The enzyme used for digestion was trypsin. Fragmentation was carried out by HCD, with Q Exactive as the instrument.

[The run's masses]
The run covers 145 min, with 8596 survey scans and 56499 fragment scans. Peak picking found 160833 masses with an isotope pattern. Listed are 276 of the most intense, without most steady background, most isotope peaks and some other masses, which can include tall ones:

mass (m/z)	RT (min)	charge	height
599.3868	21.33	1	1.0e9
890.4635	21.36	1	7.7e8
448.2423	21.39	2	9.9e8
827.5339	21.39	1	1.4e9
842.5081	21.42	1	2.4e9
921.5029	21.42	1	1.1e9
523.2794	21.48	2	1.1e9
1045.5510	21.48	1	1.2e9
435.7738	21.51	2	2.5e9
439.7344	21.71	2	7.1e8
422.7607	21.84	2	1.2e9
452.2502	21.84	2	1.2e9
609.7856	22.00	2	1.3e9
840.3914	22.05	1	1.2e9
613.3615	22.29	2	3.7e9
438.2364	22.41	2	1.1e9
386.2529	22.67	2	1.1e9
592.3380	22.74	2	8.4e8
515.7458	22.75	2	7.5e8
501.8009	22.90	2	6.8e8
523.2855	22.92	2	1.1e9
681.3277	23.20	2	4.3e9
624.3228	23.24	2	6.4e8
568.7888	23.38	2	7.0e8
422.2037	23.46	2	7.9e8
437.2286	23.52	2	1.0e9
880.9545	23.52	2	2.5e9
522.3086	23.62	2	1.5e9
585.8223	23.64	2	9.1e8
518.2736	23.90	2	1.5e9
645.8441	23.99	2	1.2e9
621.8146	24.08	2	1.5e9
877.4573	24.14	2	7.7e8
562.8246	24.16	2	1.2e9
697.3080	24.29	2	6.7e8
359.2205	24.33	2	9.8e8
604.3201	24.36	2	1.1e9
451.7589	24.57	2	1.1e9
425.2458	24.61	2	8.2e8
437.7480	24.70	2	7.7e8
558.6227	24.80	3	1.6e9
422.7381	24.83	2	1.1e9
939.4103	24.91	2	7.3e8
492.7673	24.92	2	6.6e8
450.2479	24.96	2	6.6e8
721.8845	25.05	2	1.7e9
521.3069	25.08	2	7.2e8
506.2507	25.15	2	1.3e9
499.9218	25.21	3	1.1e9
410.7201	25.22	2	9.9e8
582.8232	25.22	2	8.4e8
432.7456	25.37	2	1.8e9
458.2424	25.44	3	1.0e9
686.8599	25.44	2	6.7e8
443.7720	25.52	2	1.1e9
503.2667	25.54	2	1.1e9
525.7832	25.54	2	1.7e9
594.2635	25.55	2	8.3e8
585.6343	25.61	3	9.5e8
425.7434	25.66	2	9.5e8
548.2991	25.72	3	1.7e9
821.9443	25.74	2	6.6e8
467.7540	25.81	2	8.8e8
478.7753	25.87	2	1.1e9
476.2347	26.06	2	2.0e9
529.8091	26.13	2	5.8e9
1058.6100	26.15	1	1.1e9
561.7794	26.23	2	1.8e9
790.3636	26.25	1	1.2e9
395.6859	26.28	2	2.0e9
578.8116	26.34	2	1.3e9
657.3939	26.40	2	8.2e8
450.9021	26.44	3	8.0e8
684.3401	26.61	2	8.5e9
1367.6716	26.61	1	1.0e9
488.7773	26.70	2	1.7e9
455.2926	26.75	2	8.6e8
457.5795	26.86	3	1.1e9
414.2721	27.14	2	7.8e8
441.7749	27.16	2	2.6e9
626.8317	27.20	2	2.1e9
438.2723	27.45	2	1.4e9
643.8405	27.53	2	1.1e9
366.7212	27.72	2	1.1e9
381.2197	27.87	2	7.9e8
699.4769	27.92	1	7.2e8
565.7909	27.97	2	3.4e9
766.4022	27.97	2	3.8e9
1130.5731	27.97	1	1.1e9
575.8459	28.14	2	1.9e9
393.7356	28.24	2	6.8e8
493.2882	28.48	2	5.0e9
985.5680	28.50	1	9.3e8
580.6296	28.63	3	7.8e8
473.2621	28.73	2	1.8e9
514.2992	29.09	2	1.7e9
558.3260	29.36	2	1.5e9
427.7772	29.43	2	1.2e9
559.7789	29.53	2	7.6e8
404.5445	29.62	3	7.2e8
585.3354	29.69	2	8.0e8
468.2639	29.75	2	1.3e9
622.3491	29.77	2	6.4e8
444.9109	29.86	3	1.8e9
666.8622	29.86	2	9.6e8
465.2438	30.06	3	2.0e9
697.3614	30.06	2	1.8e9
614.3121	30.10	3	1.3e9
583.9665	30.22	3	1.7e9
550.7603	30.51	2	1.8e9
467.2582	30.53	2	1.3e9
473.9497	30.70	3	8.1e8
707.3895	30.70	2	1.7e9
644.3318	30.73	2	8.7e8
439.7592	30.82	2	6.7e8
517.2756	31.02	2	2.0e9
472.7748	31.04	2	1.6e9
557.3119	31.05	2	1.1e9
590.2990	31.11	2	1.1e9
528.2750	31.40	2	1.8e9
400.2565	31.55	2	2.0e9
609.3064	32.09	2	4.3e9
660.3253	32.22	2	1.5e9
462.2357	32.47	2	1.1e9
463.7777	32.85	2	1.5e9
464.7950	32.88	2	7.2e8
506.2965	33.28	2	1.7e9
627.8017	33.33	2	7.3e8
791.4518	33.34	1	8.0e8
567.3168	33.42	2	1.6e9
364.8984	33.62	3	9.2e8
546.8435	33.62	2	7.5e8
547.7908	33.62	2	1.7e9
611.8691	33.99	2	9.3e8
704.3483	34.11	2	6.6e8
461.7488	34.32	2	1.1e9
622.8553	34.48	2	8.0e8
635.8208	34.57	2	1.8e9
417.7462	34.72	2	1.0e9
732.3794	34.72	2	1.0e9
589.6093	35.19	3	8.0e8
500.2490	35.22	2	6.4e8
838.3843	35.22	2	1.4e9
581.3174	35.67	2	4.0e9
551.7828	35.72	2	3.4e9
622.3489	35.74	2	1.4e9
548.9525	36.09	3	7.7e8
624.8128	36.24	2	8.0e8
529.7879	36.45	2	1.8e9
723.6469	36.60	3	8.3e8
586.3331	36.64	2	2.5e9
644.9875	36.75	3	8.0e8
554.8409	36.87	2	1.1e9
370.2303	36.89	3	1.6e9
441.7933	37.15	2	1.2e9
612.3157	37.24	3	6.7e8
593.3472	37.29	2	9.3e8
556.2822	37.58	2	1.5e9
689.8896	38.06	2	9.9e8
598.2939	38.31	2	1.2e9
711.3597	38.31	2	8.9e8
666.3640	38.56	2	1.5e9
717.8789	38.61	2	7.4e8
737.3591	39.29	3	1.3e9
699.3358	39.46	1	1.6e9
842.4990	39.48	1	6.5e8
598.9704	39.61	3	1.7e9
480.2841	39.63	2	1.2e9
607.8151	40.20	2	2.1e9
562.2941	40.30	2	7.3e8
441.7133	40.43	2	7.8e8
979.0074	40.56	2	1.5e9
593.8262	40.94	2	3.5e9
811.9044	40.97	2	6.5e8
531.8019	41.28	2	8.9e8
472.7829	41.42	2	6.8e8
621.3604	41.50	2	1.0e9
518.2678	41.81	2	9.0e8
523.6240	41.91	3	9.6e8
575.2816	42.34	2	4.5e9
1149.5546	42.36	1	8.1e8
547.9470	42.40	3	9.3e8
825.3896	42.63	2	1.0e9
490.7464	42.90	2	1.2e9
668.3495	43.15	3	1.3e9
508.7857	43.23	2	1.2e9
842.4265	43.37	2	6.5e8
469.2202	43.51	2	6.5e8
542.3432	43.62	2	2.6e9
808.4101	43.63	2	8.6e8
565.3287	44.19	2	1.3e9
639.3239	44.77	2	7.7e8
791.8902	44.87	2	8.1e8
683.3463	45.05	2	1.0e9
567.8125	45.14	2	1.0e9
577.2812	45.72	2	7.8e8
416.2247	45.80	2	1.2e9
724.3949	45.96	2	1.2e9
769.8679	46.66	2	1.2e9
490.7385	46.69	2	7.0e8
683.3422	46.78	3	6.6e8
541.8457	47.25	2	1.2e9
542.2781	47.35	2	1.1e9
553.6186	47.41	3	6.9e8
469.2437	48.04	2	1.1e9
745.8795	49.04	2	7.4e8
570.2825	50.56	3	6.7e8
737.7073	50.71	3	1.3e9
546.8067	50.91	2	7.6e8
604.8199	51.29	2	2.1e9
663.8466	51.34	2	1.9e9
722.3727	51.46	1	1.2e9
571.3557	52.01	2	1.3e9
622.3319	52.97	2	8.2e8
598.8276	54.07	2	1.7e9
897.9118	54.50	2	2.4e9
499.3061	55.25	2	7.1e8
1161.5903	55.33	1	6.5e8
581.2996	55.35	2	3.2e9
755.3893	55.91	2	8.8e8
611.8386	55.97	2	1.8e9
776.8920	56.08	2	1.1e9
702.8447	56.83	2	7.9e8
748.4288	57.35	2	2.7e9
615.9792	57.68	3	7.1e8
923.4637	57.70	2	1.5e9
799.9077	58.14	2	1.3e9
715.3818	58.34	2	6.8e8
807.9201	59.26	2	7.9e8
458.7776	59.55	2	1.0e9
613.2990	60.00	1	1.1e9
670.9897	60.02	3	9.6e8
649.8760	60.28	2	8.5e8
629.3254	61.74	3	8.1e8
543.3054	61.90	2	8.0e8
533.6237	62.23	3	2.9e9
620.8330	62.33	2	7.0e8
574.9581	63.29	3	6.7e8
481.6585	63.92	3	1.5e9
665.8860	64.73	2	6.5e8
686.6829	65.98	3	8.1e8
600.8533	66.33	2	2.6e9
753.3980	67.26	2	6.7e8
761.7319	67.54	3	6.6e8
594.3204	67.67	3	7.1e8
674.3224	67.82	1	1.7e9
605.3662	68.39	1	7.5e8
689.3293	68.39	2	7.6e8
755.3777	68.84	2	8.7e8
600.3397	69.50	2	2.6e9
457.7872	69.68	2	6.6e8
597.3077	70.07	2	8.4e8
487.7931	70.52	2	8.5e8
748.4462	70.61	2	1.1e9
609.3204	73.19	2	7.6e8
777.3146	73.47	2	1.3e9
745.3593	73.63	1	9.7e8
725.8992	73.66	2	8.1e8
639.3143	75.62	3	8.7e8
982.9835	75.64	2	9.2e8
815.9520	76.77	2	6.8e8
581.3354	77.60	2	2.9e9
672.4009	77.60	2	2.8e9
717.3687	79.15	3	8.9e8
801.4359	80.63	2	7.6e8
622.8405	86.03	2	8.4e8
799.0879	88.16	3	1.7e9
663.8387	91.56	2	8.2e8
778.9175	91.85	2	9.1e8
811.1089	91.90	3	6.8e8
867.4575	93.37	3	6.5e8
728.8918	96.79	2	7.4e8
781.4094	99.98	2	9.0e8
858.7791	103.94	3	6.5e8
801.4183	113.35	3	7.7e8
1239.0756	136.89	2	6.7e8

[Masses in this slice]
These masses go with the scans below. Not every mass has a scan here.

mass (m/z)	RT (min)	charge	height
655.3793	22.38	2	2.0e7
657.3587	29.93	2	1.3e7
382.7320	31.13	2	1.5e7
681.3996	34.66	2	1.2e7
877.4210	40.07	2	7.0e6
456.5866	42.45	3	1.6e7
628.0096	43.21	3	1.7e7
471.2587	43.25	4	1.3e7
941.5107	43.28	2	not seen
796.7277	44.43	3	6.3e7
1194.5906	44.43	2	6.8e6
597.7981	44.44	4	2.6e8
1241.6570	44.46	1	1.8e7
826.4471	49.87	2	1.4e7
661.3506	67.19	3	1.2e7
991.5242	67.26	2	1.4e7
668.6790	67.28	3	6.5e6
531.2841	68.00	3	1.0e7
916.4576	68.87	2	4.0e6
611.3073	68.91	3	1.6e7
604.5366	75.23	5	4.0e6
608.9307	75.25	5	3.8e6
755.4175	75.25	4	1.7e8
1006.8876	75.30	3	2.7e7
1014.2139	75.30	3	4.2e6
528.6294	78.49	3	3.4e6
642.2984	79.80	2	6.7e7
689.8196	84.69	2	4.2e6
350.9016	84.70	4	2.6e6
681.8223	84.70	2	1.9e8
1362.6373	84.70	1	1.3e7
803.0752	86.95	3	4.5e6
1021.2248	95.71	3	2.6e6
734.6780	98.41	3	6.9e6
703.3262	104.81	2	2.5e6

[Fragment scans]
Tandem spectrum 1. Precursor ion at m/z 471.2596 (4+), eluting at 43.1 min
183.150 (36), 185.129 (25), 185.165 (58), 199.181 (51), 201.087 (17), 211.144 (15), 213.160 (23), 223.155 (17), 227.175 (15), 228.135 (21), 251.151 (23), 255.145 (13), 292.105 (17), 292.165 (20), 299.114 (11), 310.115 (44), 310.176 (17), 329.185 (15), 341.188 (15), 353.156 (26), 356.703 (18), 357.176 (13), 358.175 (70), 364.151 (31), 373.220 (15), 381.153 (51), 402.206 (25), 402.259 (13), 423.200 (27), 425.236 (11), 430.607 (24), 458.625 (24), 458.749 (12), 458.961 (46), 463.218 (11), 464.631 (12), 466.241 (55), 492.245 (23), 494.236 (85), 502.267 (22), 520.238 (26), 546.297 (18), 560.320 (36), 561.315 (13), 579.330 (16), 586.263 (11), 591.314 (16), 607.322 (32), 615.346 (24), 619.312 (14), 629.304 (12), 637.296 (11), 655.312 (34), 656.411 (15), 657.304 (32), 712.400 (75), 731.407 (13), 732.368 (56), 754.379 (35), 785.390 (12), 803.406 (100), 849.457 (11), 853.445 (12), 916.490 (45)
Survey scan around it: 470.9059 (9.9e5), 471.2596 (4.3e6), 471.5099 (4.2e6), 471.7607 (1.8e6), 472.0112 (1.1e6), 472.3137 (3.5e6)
Proposed peptide: YKAEYVVILAGDHIYK (confidence 99%)
Peak identities:
292.165: b2
310.115: int GDH
310.176: y2
329.185: int KAE
357.176: int LAGD
358.175: y6-NH3²⁺
364.151: int AEY
381.153: int AGDH
402.206: y7²⁺
423.200: int GDHI
458.749: y8²⁺
463.218: int AEYV
492.245: b4
560.320: y4
637.296: b5-H2O
655.312: b5
732.368: y6
754.379: b6
785.390: y7-H2O
803.406: y7
853.445: b7
916.490: y8
Probably mixed in: WNM[Oxidation]LHPLETPR (3+, m/z 470.57): y3 373.220, y5 615.346, y6 712.400, y7 849.457

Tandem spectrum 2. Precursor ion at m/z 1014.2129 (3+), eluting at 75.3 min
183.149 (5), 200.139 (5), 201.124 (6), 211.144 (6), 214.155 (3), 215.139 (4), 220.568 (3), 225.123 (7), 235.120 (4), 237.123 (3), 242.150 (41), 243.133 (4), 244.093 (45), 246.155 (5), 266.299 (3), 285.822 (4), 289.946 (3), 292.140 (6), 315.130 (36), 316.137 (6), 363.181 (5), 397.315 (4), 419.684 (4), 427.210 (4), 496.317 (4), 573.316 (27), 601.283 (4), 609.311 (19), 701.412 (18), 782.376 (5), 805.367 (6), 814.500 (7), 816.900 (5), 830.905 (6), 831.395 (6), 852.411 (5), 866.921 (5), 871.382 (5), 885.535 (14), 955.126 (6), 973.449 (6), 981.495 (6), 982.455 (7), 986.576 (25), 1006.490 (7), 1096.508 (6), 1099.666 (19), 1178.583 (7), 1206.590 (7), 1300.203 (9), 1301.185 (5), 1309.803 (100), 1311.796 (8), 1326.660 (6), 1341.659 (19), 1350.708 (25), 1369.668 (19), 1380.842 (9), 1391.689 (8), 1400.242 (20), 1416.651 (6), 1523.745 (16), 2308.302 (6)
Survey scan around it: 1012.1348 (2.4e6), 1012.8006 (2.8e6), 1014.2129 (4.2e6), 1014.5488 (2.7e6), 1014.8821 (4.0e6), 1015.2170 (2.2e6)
Proposed peptide: IQVTGSEGELGIYPGHAPLLTAIKPGMIR with a sodium ion in place of a proton (+21.982 Da) (unlocalised) (confidence 90%)
Peak identities:
183.149: int PL-CO
201.124: int VT
211.144: int PL
214.155: a2
215.139: int LT
225.123: b2-NH3
242.150: b2
243.133: int EL
292.140: int PGH
496.317: int PLLTA
573.316: y5
701.412: y6
814.500: y7
830.905: b16²⁺
885.535: y8
986.576: y9
1099.666: y10
1206.590: b12
1300.203: y25²⁺
1309.803: y12
1341.659: a13
1350.708: y26²⁺
1369.668: b13
1380.842: y13
1400.242: y27²⁺
1523.745: b15

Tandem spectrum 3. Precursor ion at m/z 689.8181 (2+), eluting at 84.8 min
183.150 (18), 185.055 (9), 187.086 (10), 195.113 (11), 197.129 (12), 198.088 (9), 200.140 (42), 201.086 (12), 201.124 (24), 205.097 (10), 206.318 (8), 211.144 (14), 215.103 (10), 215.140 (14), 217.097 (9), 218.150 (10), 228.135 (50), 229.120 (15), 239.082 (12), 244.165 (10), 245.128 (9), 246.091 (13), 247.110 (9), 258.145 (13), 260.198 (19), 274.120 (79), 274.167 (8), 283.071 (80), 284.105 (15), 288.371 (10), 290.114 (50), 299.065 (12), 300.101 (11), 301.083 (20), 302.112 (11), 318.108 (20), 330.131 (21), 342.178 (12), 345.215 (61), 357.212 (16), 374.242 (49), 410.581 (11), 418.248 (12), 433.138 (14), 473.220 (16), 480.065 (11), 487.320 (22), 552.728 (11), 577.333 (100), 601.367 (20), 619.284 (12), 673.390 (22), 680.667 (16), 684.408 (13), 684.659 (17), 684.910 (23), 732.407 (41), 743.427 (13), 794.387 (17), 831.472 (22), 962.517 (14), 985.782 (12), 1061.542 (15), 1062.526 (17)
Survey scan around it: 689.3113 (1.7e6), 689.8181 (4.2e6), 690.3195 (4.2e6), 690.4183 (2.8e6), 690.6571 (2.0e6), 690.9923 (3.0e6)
Proposed peptide: DW[Oxidation]DDVMNLNIK (confidence 99%)
Peak identities:
260.198: y2
290.114: a2
300.101: b2-H2O
318.108: b2
330.131: int DDV
342.178: int NLN
357.212: y3-NH3
374.242: y3
433.138: b3
473.220: int MNLN
487.320: y4
601.367: y5
732.407: y6
831.472: y7
1061.542: y9

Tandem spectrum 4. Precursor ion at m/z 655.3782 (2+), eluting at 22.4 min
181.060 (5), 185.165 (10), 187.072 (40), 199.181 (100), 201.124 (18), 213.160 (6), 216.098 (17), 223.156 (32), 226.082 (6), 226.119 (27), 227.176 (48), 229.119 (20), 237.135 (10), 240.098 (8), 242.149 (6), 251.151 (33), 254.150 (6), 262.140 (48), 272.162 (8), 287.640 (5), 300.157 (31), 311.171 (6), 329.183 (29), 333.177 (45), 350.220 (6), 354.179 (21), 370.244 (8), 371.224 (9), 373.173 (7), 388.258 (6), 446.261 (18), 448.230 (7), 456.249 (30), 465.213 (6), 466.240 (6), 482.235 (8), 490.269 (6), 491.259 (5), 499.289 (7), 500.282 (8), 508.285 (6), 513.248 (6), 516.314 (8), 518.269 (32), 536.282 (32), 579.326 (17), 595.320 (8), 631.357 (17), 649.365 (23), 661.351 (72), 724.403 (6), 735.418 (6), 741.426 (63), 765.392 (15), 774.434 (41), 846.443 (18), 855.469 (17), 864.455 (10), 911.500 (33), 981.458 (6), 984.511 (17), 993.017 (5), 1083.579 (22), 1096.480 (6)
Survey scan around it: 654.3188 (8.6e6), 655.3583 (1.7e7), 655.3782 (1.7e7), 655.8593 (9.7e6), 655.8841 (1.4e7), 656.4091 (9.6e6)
Proposed peptide: LIVENPQQQLK (confidence 99%)
Peak identities:
199.181: a2
227.176: b2
354.179: int PQQ
370.244: y3-H2O
388.258: y3
456.249: int IVEN
482.235: int PQQQ
499.289: y4-NH3
516.314: y4
595.320: int PQQQL
724.403: y6-NH3
741.426: y6
855.469: y7
984.511: y8
1083.579: y9

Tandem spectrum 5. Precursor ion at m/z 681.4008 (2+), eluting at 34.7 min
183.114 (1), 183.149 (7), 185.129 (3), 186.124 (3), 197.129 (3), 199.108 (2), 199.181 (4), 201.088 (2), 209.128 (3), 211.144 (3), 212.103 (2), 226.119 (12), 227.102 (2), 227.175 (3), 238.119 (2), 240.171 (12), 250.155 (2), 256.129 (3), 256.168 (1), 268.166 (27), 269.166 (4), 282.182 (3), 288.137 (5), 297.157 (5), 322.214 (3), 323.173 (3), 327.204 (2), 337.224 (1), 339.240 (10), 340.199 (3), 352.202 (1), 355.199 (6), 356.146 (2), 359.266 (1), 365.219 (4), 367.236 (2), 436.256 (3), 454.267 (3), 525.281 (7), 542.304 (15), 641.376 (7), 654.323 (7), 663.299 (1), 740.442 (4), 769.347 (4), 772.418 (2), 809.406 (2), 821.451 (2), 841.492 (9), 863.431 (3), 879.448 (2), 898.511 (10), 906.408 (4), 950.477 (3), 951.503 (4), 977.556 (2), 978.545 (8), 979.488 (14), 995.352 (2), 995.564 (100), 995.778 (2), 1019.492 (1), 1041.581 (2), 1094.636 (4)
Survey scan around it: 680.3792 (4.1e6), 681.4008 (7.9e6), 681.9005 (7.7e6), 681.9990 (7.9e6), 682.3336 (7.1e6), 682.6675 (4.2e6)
Proposed peptide: GPIVPGTVVPNGVR (confidence 99%)
Peak identities:
183.149: int PI-CO
197.129: int VP
211.144: int PI
212.103: int PN
238.119: int PGT-H2O
240.171: a3
250.155: b3-H2O
256.129: int PGT
268.166: b3
339.240: a4
355.199: int VPGT
367.236: b4
454.267: int PGTVV
525.281: y5-NH3
542.304: y5
641.376: y6
740.442: y7
841.492: y8
898.511: y9
977.556: y10-H2O
978.545: y10-NH3
995.564: y10
1094.636: y11

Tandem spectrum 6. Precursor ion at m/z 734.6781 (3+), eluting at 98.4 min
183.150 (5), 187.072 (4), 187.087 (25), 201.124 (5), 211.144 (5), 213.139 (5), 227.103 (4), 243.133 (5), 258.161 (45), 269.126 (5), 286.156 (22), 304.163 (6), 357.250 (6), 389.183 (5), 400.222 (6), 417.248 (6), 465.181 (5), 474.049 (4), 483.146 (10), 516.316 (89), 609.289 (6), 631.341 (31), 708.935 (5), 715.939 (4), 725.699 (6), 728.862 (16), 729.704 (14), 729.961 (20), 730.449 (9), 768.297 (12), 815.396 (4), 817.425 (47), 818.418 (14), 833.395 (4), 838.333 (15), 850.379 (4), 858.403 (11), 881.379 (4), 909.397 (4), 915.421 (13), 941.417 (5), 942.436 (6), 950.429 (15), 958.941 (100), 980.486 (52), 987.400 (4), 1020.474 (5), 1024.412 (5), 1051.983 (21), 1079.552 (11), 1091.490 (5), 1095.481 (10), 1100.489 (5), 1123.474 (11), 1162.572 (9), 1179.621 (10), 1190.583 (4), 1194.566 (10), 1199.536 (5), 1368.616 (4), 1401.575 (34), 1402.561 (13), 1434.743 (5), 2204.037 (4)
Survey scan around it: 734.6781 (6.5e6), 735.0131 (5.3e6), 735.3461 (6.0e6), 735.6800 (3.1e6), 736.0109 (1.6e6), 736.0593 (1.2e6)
Proposed peptide: VWSNSGDLQNVYWDVLER with a sodium ion in place of a proton (+21.982 Da) (unlocalised) (confidence 90%)
Peak identities:
243.133: int LE
258.161: a2
286.156: b2
304.163: y2
400.222: y3-NH3
417.248: y3
465.181: int YWD
516.316: y4
631.341: y5
768.297: b7
817.425: y6
858.403: y14²⁺
881.379: b8
915.421: y15²⁺
950.429: y16-NH3²⁺
958.941: y16²⁺
980.486: y7
1051.983: y17²⁺
1079.552: y8
1095.481: a10
1123.474: b10
1434.743: y11

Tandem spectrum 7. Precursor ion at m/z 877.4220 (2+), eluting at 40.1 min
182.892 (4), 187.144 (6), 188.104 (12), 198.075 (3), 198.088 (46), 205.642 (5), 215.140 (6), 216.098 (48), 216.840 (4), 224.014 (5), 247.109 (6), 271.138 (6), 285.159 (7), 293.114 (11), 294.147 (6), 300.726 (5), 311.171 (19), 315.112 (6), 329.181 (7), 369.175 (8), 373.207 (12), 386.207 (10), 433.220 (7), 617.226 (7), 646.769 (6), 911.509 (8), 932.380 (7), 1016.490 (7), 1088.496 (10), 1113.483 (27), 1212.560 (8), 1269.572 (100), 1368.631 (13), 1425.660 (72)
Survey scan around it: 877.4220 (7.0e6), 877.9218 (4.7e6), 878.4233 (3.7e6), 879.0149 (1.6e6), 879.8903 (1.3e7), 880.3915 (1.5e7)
Proposed peptide: NTIGVGVNRPGC[Carbamidomethyl]FAEY (confidence 90%)
Peak identities:
187.144: int TI-CO
188.104: a2
198.088: b2-H2O
215.140: int TI
216.098: b2
293.114: y2-H2O
311.171: b3-H2O
315.112: int PGC[Carbamidomethyl]
329.181: b3
369.175: b4-NH3
386.207: b4
911.509: b9
1113.483: y9
1212.560: y10
1269.572: y11
1368.631: y12
1425.660: y13

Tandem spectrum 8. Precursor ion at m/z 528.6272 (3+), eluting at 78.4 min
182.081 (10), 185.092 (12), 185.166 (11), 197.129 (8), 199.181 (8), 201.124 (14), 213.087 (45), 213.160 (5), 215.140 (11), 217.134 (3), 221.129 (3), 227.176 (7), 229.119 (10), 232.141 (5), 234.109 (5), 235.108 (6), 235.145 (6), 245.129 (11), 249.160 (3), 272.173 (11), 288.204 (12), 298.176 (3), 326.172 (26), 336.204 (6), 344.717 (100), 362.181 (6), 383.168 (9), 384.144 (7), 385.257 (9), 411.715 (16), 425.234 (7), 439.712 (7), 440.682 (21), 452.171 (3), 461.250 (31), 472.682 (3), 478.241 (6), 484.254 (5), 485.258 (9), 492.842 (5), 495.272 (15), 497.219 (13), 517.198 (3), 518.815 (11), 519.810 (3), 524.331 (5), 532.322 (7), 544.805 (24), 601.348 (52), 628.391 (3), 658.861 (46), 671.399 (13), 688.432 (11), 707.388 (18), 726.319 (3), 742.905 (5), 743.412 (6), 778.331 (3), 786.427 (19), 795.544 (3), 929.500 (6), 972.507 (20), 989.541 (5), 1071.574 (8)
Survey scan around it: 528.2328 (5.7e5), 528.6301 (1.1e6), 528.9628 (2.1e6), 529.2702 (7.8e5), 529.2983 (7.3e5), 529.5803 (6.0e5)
Proposed peptide: VAPDIVWDFRLPR (confidence 99%)
Peak identities:
185.092: int PD-CO
185.166: int IV-CO
201.124: int DI-CO
213.087: int PD
213.160: int IV
229.119: int DI
272.173: y2
326.172: int PDI
336.204: y5-NH3²⁺
344.717: y5²⁺
385.257: y3
495.272: y7²⁺
524.331: y4-NH3
544.805: y8²⁺
601.348: y9²⁺
658.861: y10²⁺
671.399: y5-NH3
688.432: y5
707.388: y11²⁺
742.905: y12²⁺
743.412: y12²⁺ iso1
786.427: y6-NH3
972.507: y7-NH3
989.541: y7
1071.574: y8-NH3

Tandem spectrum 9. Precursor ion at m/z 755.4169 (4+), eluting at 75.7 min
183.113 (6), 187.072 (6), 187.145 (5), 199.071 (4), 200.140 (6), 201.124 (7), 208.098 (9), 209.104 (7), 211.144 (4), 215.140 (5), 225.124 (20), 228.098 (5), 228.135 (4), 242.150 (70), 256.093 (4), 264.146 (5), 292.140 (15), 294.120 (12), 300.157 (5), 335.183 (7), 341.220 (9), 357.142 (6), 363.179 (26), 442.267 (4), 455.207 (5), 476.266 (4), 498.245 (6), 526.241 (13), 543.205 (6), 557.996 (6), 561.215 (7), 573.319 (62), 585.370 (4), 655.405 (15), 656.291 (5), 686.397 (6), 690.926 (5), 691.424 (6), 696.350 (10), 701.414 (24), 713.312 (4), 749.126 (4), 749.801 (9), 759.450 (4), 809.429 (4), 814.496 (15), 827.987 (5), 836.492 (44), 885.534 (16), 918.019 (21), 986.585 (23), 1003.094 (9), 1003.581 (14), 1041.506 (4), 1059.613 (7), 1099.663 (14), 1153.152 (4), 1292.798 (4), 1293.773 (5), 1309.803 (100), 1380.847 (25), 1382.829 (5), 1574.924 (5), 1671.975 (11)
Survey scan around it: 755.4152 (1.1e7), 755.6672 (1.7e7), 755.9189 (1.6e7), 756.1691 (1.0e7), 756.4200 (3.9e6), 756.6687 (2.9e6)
Against scan 2, the neutral mass is about 21.98 Da lighter. The peaks in common include that scan's y5, y6, y7, y8, y9, y10, y12 and y13.
Proposed peptide: IQVTGSEGELGIYPGHAPLLTAIKPGMIR (confidence 99%)
Peak identities:
183.113: int VT-H2O
187.072: int EG
187.145: int LT-CO
200.140: int QV-CO
201.124: int VT
209.104: int HA
211.144: int PL
215.140: int LT
225.124: b2-NH3
228.135: int QV
242.150: b2
292.140: int PGH
300.157: int GEL
341.220: b3
363.179: int PGHA
442.267: b4
455.207: int YPGH
476.266: y4
557.996: y16³⁺
573.319: y5
655.405: y12²⁺
690.926: y13²⁺
691.424: y13²⁺ iso1
701.414: y6
759.450: y14²⁺
814.496: y7
836.492: y16²⁺
885.534: y8
918.019: y17²⁺
986.585: y9
1059.613: y20²⁺
1099.663: y10
1309.803: y12
1380.847: y13
1574.924: y15
1671.975: y16

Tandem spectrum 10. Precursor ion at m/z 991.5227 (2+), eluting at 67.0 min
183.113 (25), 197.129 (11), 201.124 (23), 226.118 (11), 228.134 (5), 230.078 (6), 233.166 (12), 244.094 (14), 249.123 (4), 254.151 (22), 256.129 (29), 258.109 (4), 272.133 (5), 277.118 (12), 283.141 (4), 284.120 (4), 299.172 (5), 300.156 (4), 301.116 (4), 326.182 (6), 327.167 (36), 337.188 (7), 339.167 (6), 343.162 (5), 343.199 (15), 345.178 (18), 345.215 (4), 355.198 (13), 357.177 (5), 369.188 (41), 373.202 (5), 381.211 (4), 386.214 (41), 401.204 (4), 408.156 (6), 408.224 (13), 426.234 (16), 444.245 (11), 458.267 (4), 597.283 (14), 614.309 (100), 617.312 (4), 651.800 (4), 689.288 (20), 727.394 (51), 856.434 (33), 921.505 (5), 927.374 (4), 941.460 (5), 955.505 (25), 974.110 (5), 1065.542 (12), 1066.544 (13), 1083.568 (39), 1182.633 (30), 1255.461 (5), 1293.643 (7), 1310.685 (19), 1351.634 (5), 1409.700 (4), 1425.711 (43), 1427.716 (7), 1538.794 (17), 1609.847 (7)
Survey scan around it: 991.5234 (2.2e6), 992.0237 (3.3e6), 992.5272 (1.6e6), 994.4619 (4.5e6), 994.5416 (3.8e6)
Proposed peptide: VTATAIDQVQVELPMPNR (confidence 99%)
Peak identities:
183.113: b2-H2O
201.124: b2
228.134: int QV
244.094: int DQ
254.151: b3-H2O
272.133: y2-NH3
300.156: int AID
343.162: int DQV
345.178: int TATA
355.198: b4-H2O
357.177: int IDQ
369.188: y3-NH3
386.214: y3
401.204: int TAID
426.234: b5-H2O
444.245: b5
597.283: y5-NH3
614.309: y5
727.394: y6
856.434: y7
955.505: y8
1065.542: y9-H2O
1066.544: y9-NH3
1083.568: y9
1182.633: y10
1310.685: y11
1425.711: y12
1538.794: y13
1609.847: y14

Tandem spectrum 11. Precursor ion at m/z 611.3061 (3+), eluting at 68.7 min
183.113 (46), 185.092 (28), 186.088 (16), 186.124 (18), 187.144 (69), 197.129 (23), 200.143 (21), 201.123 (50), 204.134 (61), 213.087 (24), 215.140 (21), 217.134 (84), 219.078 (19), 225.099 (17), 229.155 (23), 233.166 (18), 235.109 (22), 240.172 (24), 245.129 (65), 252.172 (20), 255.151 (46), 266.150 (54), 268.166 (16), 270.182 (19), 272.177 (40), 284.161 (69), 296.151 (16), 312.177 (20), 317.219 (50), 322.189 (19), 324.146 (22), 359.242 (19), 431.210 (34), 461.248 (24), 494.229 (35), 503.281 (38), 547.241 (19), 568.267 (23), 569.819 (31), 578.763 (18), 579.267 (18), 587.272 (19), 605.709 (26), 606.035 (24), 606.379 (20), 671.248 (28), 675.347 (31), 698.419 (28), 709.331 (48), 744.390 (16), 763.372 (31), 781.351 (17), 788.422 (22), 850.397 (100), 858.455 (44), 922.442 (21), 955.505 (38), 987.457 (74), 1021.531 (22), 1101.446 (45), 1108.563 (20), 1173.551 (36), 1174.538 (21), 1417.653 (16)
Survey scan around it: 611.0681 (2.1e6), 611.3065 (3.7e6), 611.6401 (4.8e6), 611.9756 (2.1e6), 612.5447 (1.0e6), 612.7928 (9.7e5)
Proposed peptide: VTTIPFWHSMEGELGK (confidence 99%)
Peak identities:
183.113: b2-H2O
186.124: y2-H2O
201.123: b2
204.134: y2
284.161: b3-H2O
317.219: y3
431.210: int PFW
494.229: y9²⁺
503.281: y5
568.267: int PFWH
578.763: y10-NH3²⁺
579.267: y10-NH3²⁺ iso1
587.272: y10²⁺
709.331: y12²⁺
763.372: y7
850.397: y8
987.457: y9
1173.551: y10
1417.653: y12

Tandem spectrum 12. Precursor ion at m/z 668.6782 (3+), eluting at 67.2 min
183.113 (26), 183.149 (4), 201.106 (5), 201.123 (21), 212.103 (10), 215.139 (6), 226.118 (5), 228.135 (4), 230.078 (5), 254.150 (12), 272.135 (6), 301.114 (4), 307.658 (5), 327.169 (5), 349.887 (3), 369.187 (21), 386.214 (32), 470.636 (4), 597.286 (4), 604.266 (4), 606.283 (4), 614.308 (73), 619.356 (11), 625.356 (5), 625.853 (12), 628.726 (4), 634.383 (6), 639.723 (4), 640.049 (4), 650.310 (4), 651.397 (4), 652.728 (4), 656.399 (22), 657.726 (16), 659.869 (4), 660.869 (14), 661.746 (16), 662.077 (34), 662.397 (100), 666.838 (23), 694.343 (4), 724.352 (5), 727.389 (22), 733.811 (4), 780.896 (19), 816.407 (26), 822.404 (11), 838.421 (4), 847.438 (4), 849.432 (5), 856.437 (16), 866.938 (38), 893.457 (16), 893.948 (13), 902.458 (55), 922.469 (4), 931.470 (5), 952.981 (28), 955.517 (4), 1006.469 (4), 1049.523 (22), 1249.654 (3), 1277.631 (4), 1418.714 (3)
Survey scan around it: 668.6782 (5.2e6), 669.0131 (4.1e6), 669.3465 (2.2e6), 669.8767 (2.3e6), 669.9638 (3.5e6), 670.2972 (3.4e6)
Compared with scan 10, the neutral mass is about 21.98 Da heavier. Shared peaks include scan 10's b2, y3, y5, y6 and y7.
Proposed peptide: VTATAIDQVQVELPMPNR with a sodium ion in place of a proton (+21.982 Da); the site is not settled (confidence 90%)
Peak identities:
183.113: b2-H2O
201.123: b2
212.103: int PN
228.135: int QV
254.150: b3-H2O
272.135: y2-NH3
307.658: y5²⁺
369.187: y3-NH3
386.214: y3
597.286: y5-NH3
614.308: y5
694.343: b7
724.352: y12²⁺
727.389: y6
780.896: y13²⁺
816.407: y14²⁺
822.404: b8
838.421: y7-H2O
856.437: y7
866.938: y15²⁺
893.457: y16-H2O²⁺
893.948: y16-NH3²⁺
902.458: y16²⁺
952.981: y17²⁺
1049.523: b10
1277.631: b12

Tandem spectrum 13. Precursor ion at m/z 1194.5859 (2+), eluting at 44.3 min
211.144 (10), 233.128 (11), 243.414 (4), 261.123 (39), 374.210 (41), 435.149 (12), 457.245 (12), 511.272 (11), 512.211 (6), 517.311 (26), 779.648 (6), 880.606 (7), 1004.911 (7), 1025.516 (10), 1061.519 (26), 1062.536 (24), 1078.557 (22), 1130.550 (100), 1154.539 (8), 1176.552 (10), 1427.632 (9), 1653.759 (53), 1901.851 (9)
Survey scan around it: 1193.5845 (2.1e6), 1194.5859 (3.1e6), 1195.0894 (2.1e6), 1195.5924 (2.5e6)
Proposed peptide: LPYITFPEGSEEHTYLHAQR (confidence 90%)
Peak identities:
211.144: b2
374.210: b3
511.272: y4
1025.516: y8
1653.759: y14
1901.851: y16

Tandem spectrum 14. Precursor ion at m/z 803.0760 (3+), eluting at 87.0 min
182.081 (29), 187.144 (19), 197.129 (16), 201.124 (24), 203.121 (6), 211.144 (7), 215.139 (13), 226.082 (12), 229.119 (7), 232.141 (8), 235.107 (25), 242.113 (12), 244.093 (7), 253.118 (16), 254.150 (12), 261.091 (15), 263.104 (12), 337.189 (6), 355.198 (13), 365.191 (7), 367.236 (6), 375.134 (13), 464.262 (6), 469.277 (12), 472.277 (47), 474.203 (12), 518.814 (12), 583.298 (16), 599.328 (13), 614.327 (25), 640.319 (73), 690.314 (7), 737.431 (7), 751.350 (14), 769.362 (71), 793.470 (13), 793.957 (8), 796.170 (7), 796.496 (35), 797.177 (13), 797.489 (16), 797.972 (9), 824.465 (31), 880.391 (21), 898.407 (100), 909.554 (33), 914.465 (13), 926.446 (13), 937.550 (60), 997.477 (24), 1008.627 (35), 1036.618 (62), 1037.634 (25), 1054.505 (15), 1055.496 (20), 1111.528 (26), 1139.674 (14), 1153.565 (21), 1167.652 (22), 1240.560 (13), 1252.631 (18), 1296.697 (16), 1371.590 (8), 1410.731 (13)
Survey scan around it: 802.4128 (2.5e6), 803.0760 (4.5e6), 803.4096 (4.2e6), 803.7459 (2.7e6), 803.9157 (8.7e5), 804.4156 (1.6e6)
Proposed peptide: SIEQRPLIVMENVEEGGFFGR (confidence 99%)
Peak identities:
201.124: b2
211.144: int PL
226.082: int EN-H2O
229.119: int VE
232.141: y2
244.093: int EN
261.091: int ME
375.134: int MEN
469.277: b8²⁺
474.203: int VMEN
518.814: b9²⁺
583.298: y5
614.327: b5
640.319: y6
751.350: y7-H2O
769.362: y7
824.465: b7
880.391: y8-H2O
898.407: y8
909.554: a8
937.550: b8
997.477: y9
1008.627: a9
1036.618: b9
1111.528: y10
1167.652: b10
1240.560: y11
1296.697: b11
1371.590: y12
1410.731: b12

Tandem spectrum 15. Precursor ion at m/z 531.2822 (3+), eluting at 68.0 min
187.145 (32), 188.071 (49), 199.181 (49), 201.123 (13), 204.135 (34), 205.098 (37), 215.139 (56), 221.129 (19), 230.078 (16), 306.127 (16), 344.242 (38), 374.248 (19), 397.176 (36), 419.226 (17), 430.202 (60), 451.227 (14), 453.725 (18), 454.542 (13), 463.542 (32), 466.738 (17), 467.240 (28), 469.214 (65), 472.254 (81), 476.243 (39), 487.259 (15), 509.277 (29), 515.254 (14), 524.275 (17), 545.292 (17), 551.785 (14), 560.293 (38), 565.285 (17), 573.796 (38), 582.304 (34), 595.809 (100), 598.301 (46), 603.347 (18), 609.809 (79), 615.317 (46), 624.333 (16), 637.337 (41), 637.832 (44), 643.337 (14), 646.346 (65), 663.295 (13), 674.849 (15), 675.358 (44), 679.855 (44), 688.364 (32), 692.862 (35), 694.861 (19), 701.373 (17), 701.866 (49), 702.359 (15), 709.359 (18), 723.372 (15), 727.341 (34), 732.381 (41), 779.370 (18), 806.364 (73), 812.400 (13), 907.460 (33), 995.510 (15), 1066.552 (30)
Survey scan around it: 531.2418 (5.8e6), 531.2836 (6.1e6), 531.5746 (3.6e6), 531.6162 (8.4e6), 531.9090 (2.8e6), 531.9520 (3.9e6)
Proposed peptide: no reliable match

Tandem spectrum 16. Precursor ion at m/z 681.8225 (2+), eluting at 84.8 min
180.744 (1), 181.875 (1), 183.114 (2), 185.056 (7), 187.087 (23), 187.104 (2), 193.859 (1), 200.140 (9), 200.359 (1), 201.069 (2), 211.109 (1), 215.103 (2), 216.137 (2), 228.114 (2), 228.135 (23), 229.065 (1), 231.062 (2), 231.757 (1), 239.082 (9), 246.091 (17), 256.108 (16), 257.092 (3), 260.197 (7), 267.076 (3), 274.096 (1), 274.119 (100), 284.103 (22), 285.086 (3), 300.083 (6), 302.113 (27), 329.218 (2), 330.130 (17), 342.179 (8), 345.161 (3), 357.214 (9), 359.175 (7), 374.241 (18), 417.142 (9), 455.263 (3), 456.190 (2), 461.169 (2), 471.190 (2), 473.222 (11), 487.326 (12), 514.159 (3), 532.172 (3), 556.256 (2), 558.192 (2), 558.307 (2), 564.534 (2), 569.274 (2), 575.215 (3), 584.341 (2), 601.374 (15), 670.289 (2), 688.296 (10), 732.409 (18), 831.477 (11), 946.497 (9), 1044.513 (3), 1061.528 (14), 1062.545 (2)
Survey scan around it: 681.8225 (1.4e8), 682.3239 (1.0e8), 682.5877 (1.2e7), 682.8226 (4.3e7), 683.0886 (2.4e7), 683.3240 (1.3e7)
Against scan 3, this peptide measures about 15.99 Da lighter. Shared peaks include that scan's y2, y3, y4, y5, y6, y7 and y9. Moved by the same mass: scan 3's b2 to 302.113, b3 to 417.142.
Proposed peptide: DWDDVMNLNIK (confidence 99%)
Peak identities:
200.140: int NL-CO
215.103: int DV
228.135: int NL
231.062: int DD
246.091: int MN
260.197: y2
274.119: a2
284.103: b2-H2O
302.113: b2
330.130: int DDV
342.179: int NLN
345.161: int VMN
357.214: y3-NH3
359.175: int MNL
374.241: y3
417.142: b3
455.263: int NLNI
461.169: int DDVM
473.222: int MNLN
487.326: y4
514.159: b4-H2O
532.172: b4
584.341: y5-NH3
601.374: y5
732.409: y6
831.477: y7
946.497: y8
1044.513: y9-NH3
1061.528: y9

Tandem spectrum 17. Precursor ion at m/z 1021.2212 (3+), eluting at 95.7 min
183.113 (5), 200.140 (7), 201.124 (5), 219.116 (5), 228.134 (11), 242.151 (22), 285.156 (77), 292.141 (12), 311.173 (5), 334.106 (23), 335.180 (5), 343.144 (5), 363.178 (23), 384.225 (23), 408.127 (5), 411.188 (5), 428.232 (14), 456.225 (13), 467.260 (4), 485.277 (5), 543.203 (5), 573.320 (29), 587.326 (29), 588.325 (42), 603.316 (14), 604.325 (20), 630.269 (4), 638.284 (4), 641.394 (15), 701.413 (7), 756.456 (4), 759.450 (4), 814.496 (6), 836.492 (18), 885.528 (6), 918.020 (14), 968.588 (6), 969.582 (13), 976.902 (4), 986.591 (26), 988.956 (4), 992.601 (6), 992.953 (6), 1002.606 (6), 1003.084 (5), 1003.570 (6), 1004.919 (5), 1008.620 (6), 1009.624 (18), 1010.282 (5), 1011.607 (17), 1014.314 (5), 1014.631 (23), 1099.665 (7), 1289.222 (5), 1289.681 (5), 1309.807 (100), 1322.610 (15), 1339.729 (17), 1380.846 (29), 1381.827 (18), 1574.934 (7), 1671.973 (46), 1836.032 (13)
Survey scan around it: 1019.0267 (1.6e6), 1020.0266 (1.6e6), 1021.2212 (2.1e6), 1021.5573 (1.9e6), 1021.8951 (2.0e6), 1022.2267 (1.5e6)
Against scan 9, the neutral mass is about 43.00 Da heavier. The peaks in common include scan 9's y10, y12, y13, y14²⁺, y15, y16, y16²⁺ and y17²⁺. Shifted by that mass: that scan's b2 to 285.156, b3 to 384.225, b4 to 485.277.
Proposed peptide: [Carbamyl]-IQVTGSEGELGIYPGHAPLLTAIKPGMIR (confidence 85%)
Peak identities:
183.113: int VT-H2O
200.140: int QV-CO
201.124: int VT
228.134: int QV
285.156: b2
292.141: int PGH
363.178: int PGHA
384.225: b3
467.260: b4-H2O
485.277: b4
573.320: y5
701.413: y6
759.450: y14²⁺
814.496: y7
836.492: y16²⁺
885.528: y8
918.020: y17²⁺
968.588: y9-H2O
986.591: y9
1003.084: y19²⁺
1099.665: y10
1289.222: y25²⁺
1309.807: y12
1339.729: y26²⁺
1380.846: y13
1574.934: y15
1671.973: y16

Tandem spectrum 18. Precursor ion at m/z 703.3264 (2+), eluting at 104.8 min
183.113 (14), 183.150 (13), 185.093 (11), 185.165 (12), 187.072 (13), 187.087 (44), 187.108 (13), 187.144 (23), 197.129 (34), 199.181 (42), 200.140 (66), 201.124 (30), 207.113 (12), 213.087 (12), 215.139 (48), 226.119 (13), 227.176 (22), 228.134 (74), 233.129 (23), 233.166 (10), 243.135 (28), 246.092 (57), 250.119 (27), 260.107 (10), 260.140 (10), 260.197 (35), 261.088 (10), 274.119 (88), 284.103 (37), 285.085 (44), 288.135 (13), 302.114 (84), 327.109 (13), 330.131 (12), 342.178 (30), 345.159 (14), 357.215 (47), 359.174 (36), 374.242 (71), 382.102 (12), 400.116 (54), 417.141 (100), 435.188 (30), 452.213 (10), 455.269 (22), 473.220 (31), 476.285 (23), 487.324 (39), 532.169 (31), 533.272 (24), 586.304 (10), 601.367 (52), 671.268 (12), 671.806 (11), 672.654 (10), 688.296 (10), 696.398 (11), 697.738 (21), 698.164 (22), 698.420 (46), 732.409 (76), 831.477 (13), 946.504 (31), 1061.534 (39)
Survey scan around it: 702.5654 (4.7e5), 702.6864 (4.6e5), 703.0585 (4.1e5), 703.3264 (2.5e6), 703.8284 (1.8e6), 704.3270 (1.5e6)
Compared with scan 16, the neutral mass is about 43.01 Da heavier. Shared peaks include that scan's y2, y3, y4, y5, y6, y7, y8 and y9.
Proposed peptide: [Carbamyl]-DWDDVMNLNIK (confidence 70%)
Peak identities:
260.197: y2
327.109: b2-H2O
330.131: int DDV
342.178: int NLN
345.159: int VMN
357.215: y3-NH3
359.174: int MNL
374.242: y3
417.141: int WDD
473.220: int MNLN
487.324: y4
601.367: y5
732.409: y6
831.477: y7
946.504: y8
1061.534: y9

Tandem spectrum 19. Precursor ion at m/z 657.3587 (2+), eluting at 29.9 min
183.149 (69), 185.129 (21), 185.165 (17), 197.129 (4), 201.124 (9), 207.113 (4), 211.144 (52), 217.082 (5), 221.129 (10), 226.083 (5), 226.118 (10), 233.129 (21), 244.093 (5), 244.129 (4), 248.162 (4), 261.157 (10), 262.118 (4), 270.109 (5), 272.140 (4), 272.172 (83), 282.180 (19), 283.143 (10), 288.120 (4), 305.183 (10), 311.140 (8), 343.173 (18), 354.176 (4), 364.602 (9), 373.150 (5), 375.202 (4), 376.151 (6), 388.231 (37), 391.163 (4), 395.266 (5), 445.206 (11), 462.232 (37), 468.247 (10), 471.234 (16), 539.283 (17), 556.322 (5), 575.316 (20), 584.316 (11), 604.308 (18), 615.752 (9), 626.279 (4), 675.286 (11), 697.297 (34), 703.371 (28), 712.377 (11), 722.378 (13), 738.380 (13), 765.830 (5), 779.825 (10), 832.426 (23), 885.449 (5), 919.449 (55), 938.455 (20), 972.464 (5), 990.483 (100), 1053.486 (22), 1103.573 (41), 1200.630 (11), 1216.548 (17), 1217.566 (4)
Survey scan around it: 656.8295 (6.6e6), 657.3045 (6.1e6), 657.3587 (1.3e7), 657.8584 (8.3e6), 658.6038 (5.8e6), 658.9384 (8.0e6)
Proposed peptide: LPIASEVTDVNR (confidence 99%)
Peak identities:
183.149: a2
185.129: int IA
201.124: int VT
211.144: b2
217.082: int SE
270.109: int ASE-H2O
272.140: y2-NH3
282.180: int PIA
288.120: int ASE
388.231: y3
395.266: b4
604.308: y5
703.371: y6
832.426: y7
919.449: y8
972.464: y9-H2O
990.483: y9
1103.573: y10
1200.630: y11

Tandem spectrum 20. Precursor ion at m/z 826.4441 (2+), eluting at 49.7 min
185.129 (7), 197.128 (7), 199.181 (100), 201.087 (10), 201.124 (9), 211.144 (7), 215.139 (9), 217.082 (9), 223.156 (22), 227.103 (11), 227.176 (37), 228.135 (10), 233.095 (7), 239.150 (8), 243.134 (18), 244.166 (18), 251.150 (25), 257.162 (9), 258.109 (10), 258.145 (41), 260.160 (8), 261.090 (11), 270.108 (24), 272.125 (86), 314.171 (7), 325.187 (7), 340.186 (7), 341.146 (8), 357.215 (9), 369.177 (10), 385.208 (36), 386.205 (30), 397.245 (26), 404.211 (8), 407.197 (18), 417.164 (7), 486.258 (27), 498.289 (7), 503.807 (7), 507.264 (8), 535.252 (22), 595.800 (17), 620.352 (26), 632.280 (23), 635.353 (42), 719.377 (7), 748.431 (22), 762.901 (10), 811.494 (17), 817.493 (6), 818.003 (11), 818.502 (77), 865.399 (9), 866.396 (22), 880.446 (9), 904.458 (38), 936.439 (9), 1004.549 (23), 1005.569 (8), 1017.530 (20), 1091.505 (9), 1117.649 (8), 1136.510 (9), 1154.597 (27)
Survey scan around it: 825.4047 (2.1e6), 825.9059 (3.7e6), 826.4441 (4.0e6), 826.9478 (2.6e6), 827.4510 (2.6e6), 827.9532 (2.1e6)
Proposed peptide: AAEIIHIGQAIMEQK (confidence 99%)
Peak identities:
257.162: y2-H2O
258.145: y2-NH3
272.125: b3
314.171: int AEI
357.215: a4
385.208: b4
386.205: y3-H2O
404.211: y3
498.289: b5
535.252: y4
635.353: b6
719.377: y6
748.431: b7
904.458: y8
1004.549: b10
1017.530: y9
1117.649: b11
1154.597: y10

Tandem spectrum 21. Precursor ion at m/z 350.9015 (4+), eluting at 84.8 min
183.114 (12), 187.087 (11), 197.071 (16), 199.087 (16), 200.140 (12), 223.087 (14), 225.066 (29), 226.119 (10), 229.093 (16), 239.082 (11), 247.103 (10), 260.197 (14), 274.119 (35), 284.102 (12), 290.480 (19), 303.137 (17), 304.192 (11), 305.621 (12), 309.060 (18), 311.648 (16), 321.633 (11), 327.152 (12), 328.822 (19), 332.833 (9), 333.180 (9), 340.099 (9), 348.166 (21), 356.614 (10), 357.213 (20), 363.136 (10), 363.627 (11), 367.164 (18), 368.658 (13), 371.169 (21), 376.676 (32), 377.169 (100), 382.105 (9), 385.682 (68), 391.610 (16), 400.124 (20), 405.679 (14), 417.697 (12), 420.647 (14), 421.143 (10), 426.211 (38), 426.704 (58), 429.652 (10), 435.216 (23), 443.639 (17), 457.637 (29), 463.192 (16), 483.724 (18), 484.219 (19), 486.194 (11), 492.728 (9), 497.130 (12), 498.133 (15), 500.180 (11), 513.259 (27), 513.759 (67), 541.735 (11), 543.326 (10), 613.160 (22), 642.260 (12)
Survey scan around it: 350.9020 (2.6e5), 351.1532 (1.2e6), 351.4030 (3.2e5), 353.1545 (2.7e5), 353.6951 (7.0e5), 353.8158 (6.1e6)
Proposed peptide: unassigned

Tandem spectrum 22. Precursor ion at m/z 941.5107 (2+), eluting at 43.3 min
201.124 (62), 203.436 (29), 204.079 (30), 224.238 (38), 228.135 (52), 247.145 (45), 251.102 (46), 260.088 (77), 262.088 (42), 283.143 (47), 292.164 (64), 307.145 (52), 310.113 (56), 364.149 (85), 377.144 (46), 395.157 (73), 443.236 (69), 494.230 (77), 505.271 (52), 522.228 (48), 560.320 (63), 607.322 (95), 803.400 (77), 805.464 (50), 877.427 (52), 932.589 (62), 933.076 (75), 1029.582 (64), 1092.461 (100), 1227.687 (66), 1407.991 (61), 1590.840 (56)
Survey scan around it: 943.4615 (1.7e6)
The same neutral mass as scan 1, in a different charge state and at about the same time. Shared peaks include scan 1's b2, y4 and y7.
Proposed peptide: YKAEYVVILAGDHIYK (confidence 90%)
Peak identities:
292.164: b2
310.113: int GDH
364.149: int AEY
560.320: y4
803.400: y7
1029.582: y9
1227.687: y11
1590.840: y14

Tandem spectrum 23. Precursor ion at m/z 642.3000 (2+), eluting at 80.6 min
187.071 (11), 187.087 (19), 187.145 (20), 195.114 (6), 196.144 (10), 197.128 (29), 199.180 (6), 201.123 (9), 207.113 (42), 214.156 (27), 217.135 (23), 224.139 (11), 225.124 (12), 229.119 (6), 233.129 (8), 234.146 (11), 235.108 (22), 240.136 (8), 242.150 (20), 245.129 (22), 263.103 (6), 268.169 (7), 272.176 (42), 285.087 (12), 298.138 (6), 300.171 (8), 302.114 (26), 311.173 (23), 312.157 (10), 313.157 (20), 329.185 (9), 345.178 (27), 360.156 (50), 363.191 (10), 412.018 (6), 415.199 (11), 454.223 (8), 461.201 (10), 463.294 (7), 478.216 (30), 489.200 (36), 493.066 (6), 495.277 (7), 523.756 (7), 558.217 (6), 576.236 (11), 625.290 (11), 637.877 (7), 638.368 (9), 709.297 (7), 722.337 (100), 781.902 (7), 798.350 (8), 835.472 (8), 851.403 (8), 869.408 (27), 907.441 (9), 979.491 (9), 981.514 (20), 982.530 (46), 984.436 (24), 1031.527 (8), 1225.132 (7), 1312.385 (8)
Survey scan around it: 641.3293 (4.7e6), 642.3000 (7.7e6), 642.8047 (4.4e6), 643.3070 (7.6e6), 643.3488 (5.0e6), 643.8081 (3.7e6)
Proposed peptide: IWDFPFDESK (confidence 99%)
Peak identities:
234.146: y2
272.176: a2
300.171: b2
345.178: y3-H2O
360.156: int DFP
363.191: y3
415.199: b3
478.216: y4
489.200: int PFDE
576.236: int PFDES
625.290: y5
722.337: y6
851.403: y7-H2O
869.408: y7
984.436: y8

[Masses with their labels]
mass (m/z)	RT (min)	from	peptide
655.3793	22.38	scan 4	LIVENPQQQLK
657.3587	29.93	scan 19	LPIASEVTDVNR
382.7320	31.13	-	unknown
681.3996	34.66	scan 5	GPIVPGTVVPNGVR
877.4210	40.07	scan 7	NTIGVGVNRPGC[Carbamidomethyl]FAEY
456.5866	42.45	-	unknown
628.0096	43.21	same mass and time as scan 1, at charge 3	YKAEYVVILAGDHIYK
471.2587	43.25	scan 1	YKAEYVVILAGDHIYK
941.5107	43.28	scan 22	YKAEYVVILAGDHIYK
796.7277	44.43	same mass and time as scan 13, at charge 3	LPYITFPEGSEEHTYLHAQR
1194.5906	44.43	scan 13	LPYITFPEGSEEHTYLHAQR
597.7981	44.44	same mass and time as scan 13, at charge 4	LPYITFPEGSEEHTYLHAQR
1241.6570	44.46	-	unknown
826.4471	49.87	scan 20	AAEIIHIGQAIMEQK
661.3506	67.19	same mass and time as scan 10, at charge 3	VTATAIDQVQVELPMPNR
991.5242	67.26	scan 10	VTATAIDQVQVELPMPNR
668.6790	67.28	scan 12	VTATAIDQVQVELPMPNR and a sodium ion in place of a proton (+21.982 Da), position not fixed by the fragments
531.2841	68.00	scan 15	unknown
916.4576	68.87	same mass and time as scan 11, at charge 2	VTTIPFWHSMEGELGK
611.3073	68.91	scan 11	VTTIPFWHSMEGELGK
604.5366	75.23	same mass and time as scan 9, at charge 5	IQVTGSEGELGIYPGHAPLLTAIKPGMIR
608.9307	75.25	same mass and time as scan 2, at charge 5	IQVTGSEGELGIYPGHAPLLTAIKPGMIR + a sodium ion in place of a proton (+21.982 Da) (site open)
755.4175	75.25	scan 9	IQVTGSEGELGIYPGHAPLLTAIKPGMIR
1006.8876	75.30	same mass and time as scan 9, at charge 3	IQVTGSEGELGIYPGHAPLLTAIKPGMIR
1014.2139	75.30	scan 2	IQVTGSEGELGIYPGHAPLLTAIKPGMIR and a sodium ion in place of a proton (+21.982 Da), position not fixed by the fragments
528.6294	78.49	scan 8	VAPDIVWDFRLPR
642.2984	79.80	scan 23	IWDFPFDESK
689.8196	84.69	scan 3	DW[Oxidation]DDVMNLNIK
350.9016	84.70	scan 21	unknown
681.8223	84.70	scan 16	DWDDVMNLNIK
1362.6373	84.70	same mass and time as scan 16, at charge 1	DWDDVMNLNIK
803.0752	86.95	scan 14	SIEQRPLIVMENVEEGGFFGR
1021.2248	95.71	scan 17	[Carbamyl]-IQVTGSEGELGIYPGHAPLLTAIKPGMIR
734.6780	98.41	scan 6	VWSNSGDLQNVYWDVLER + a sodium ion in place of a proton (+21.982 Da) (site open)
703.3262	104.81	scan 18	[Carbamyl]-DWDDVMNLNIK (uncertain)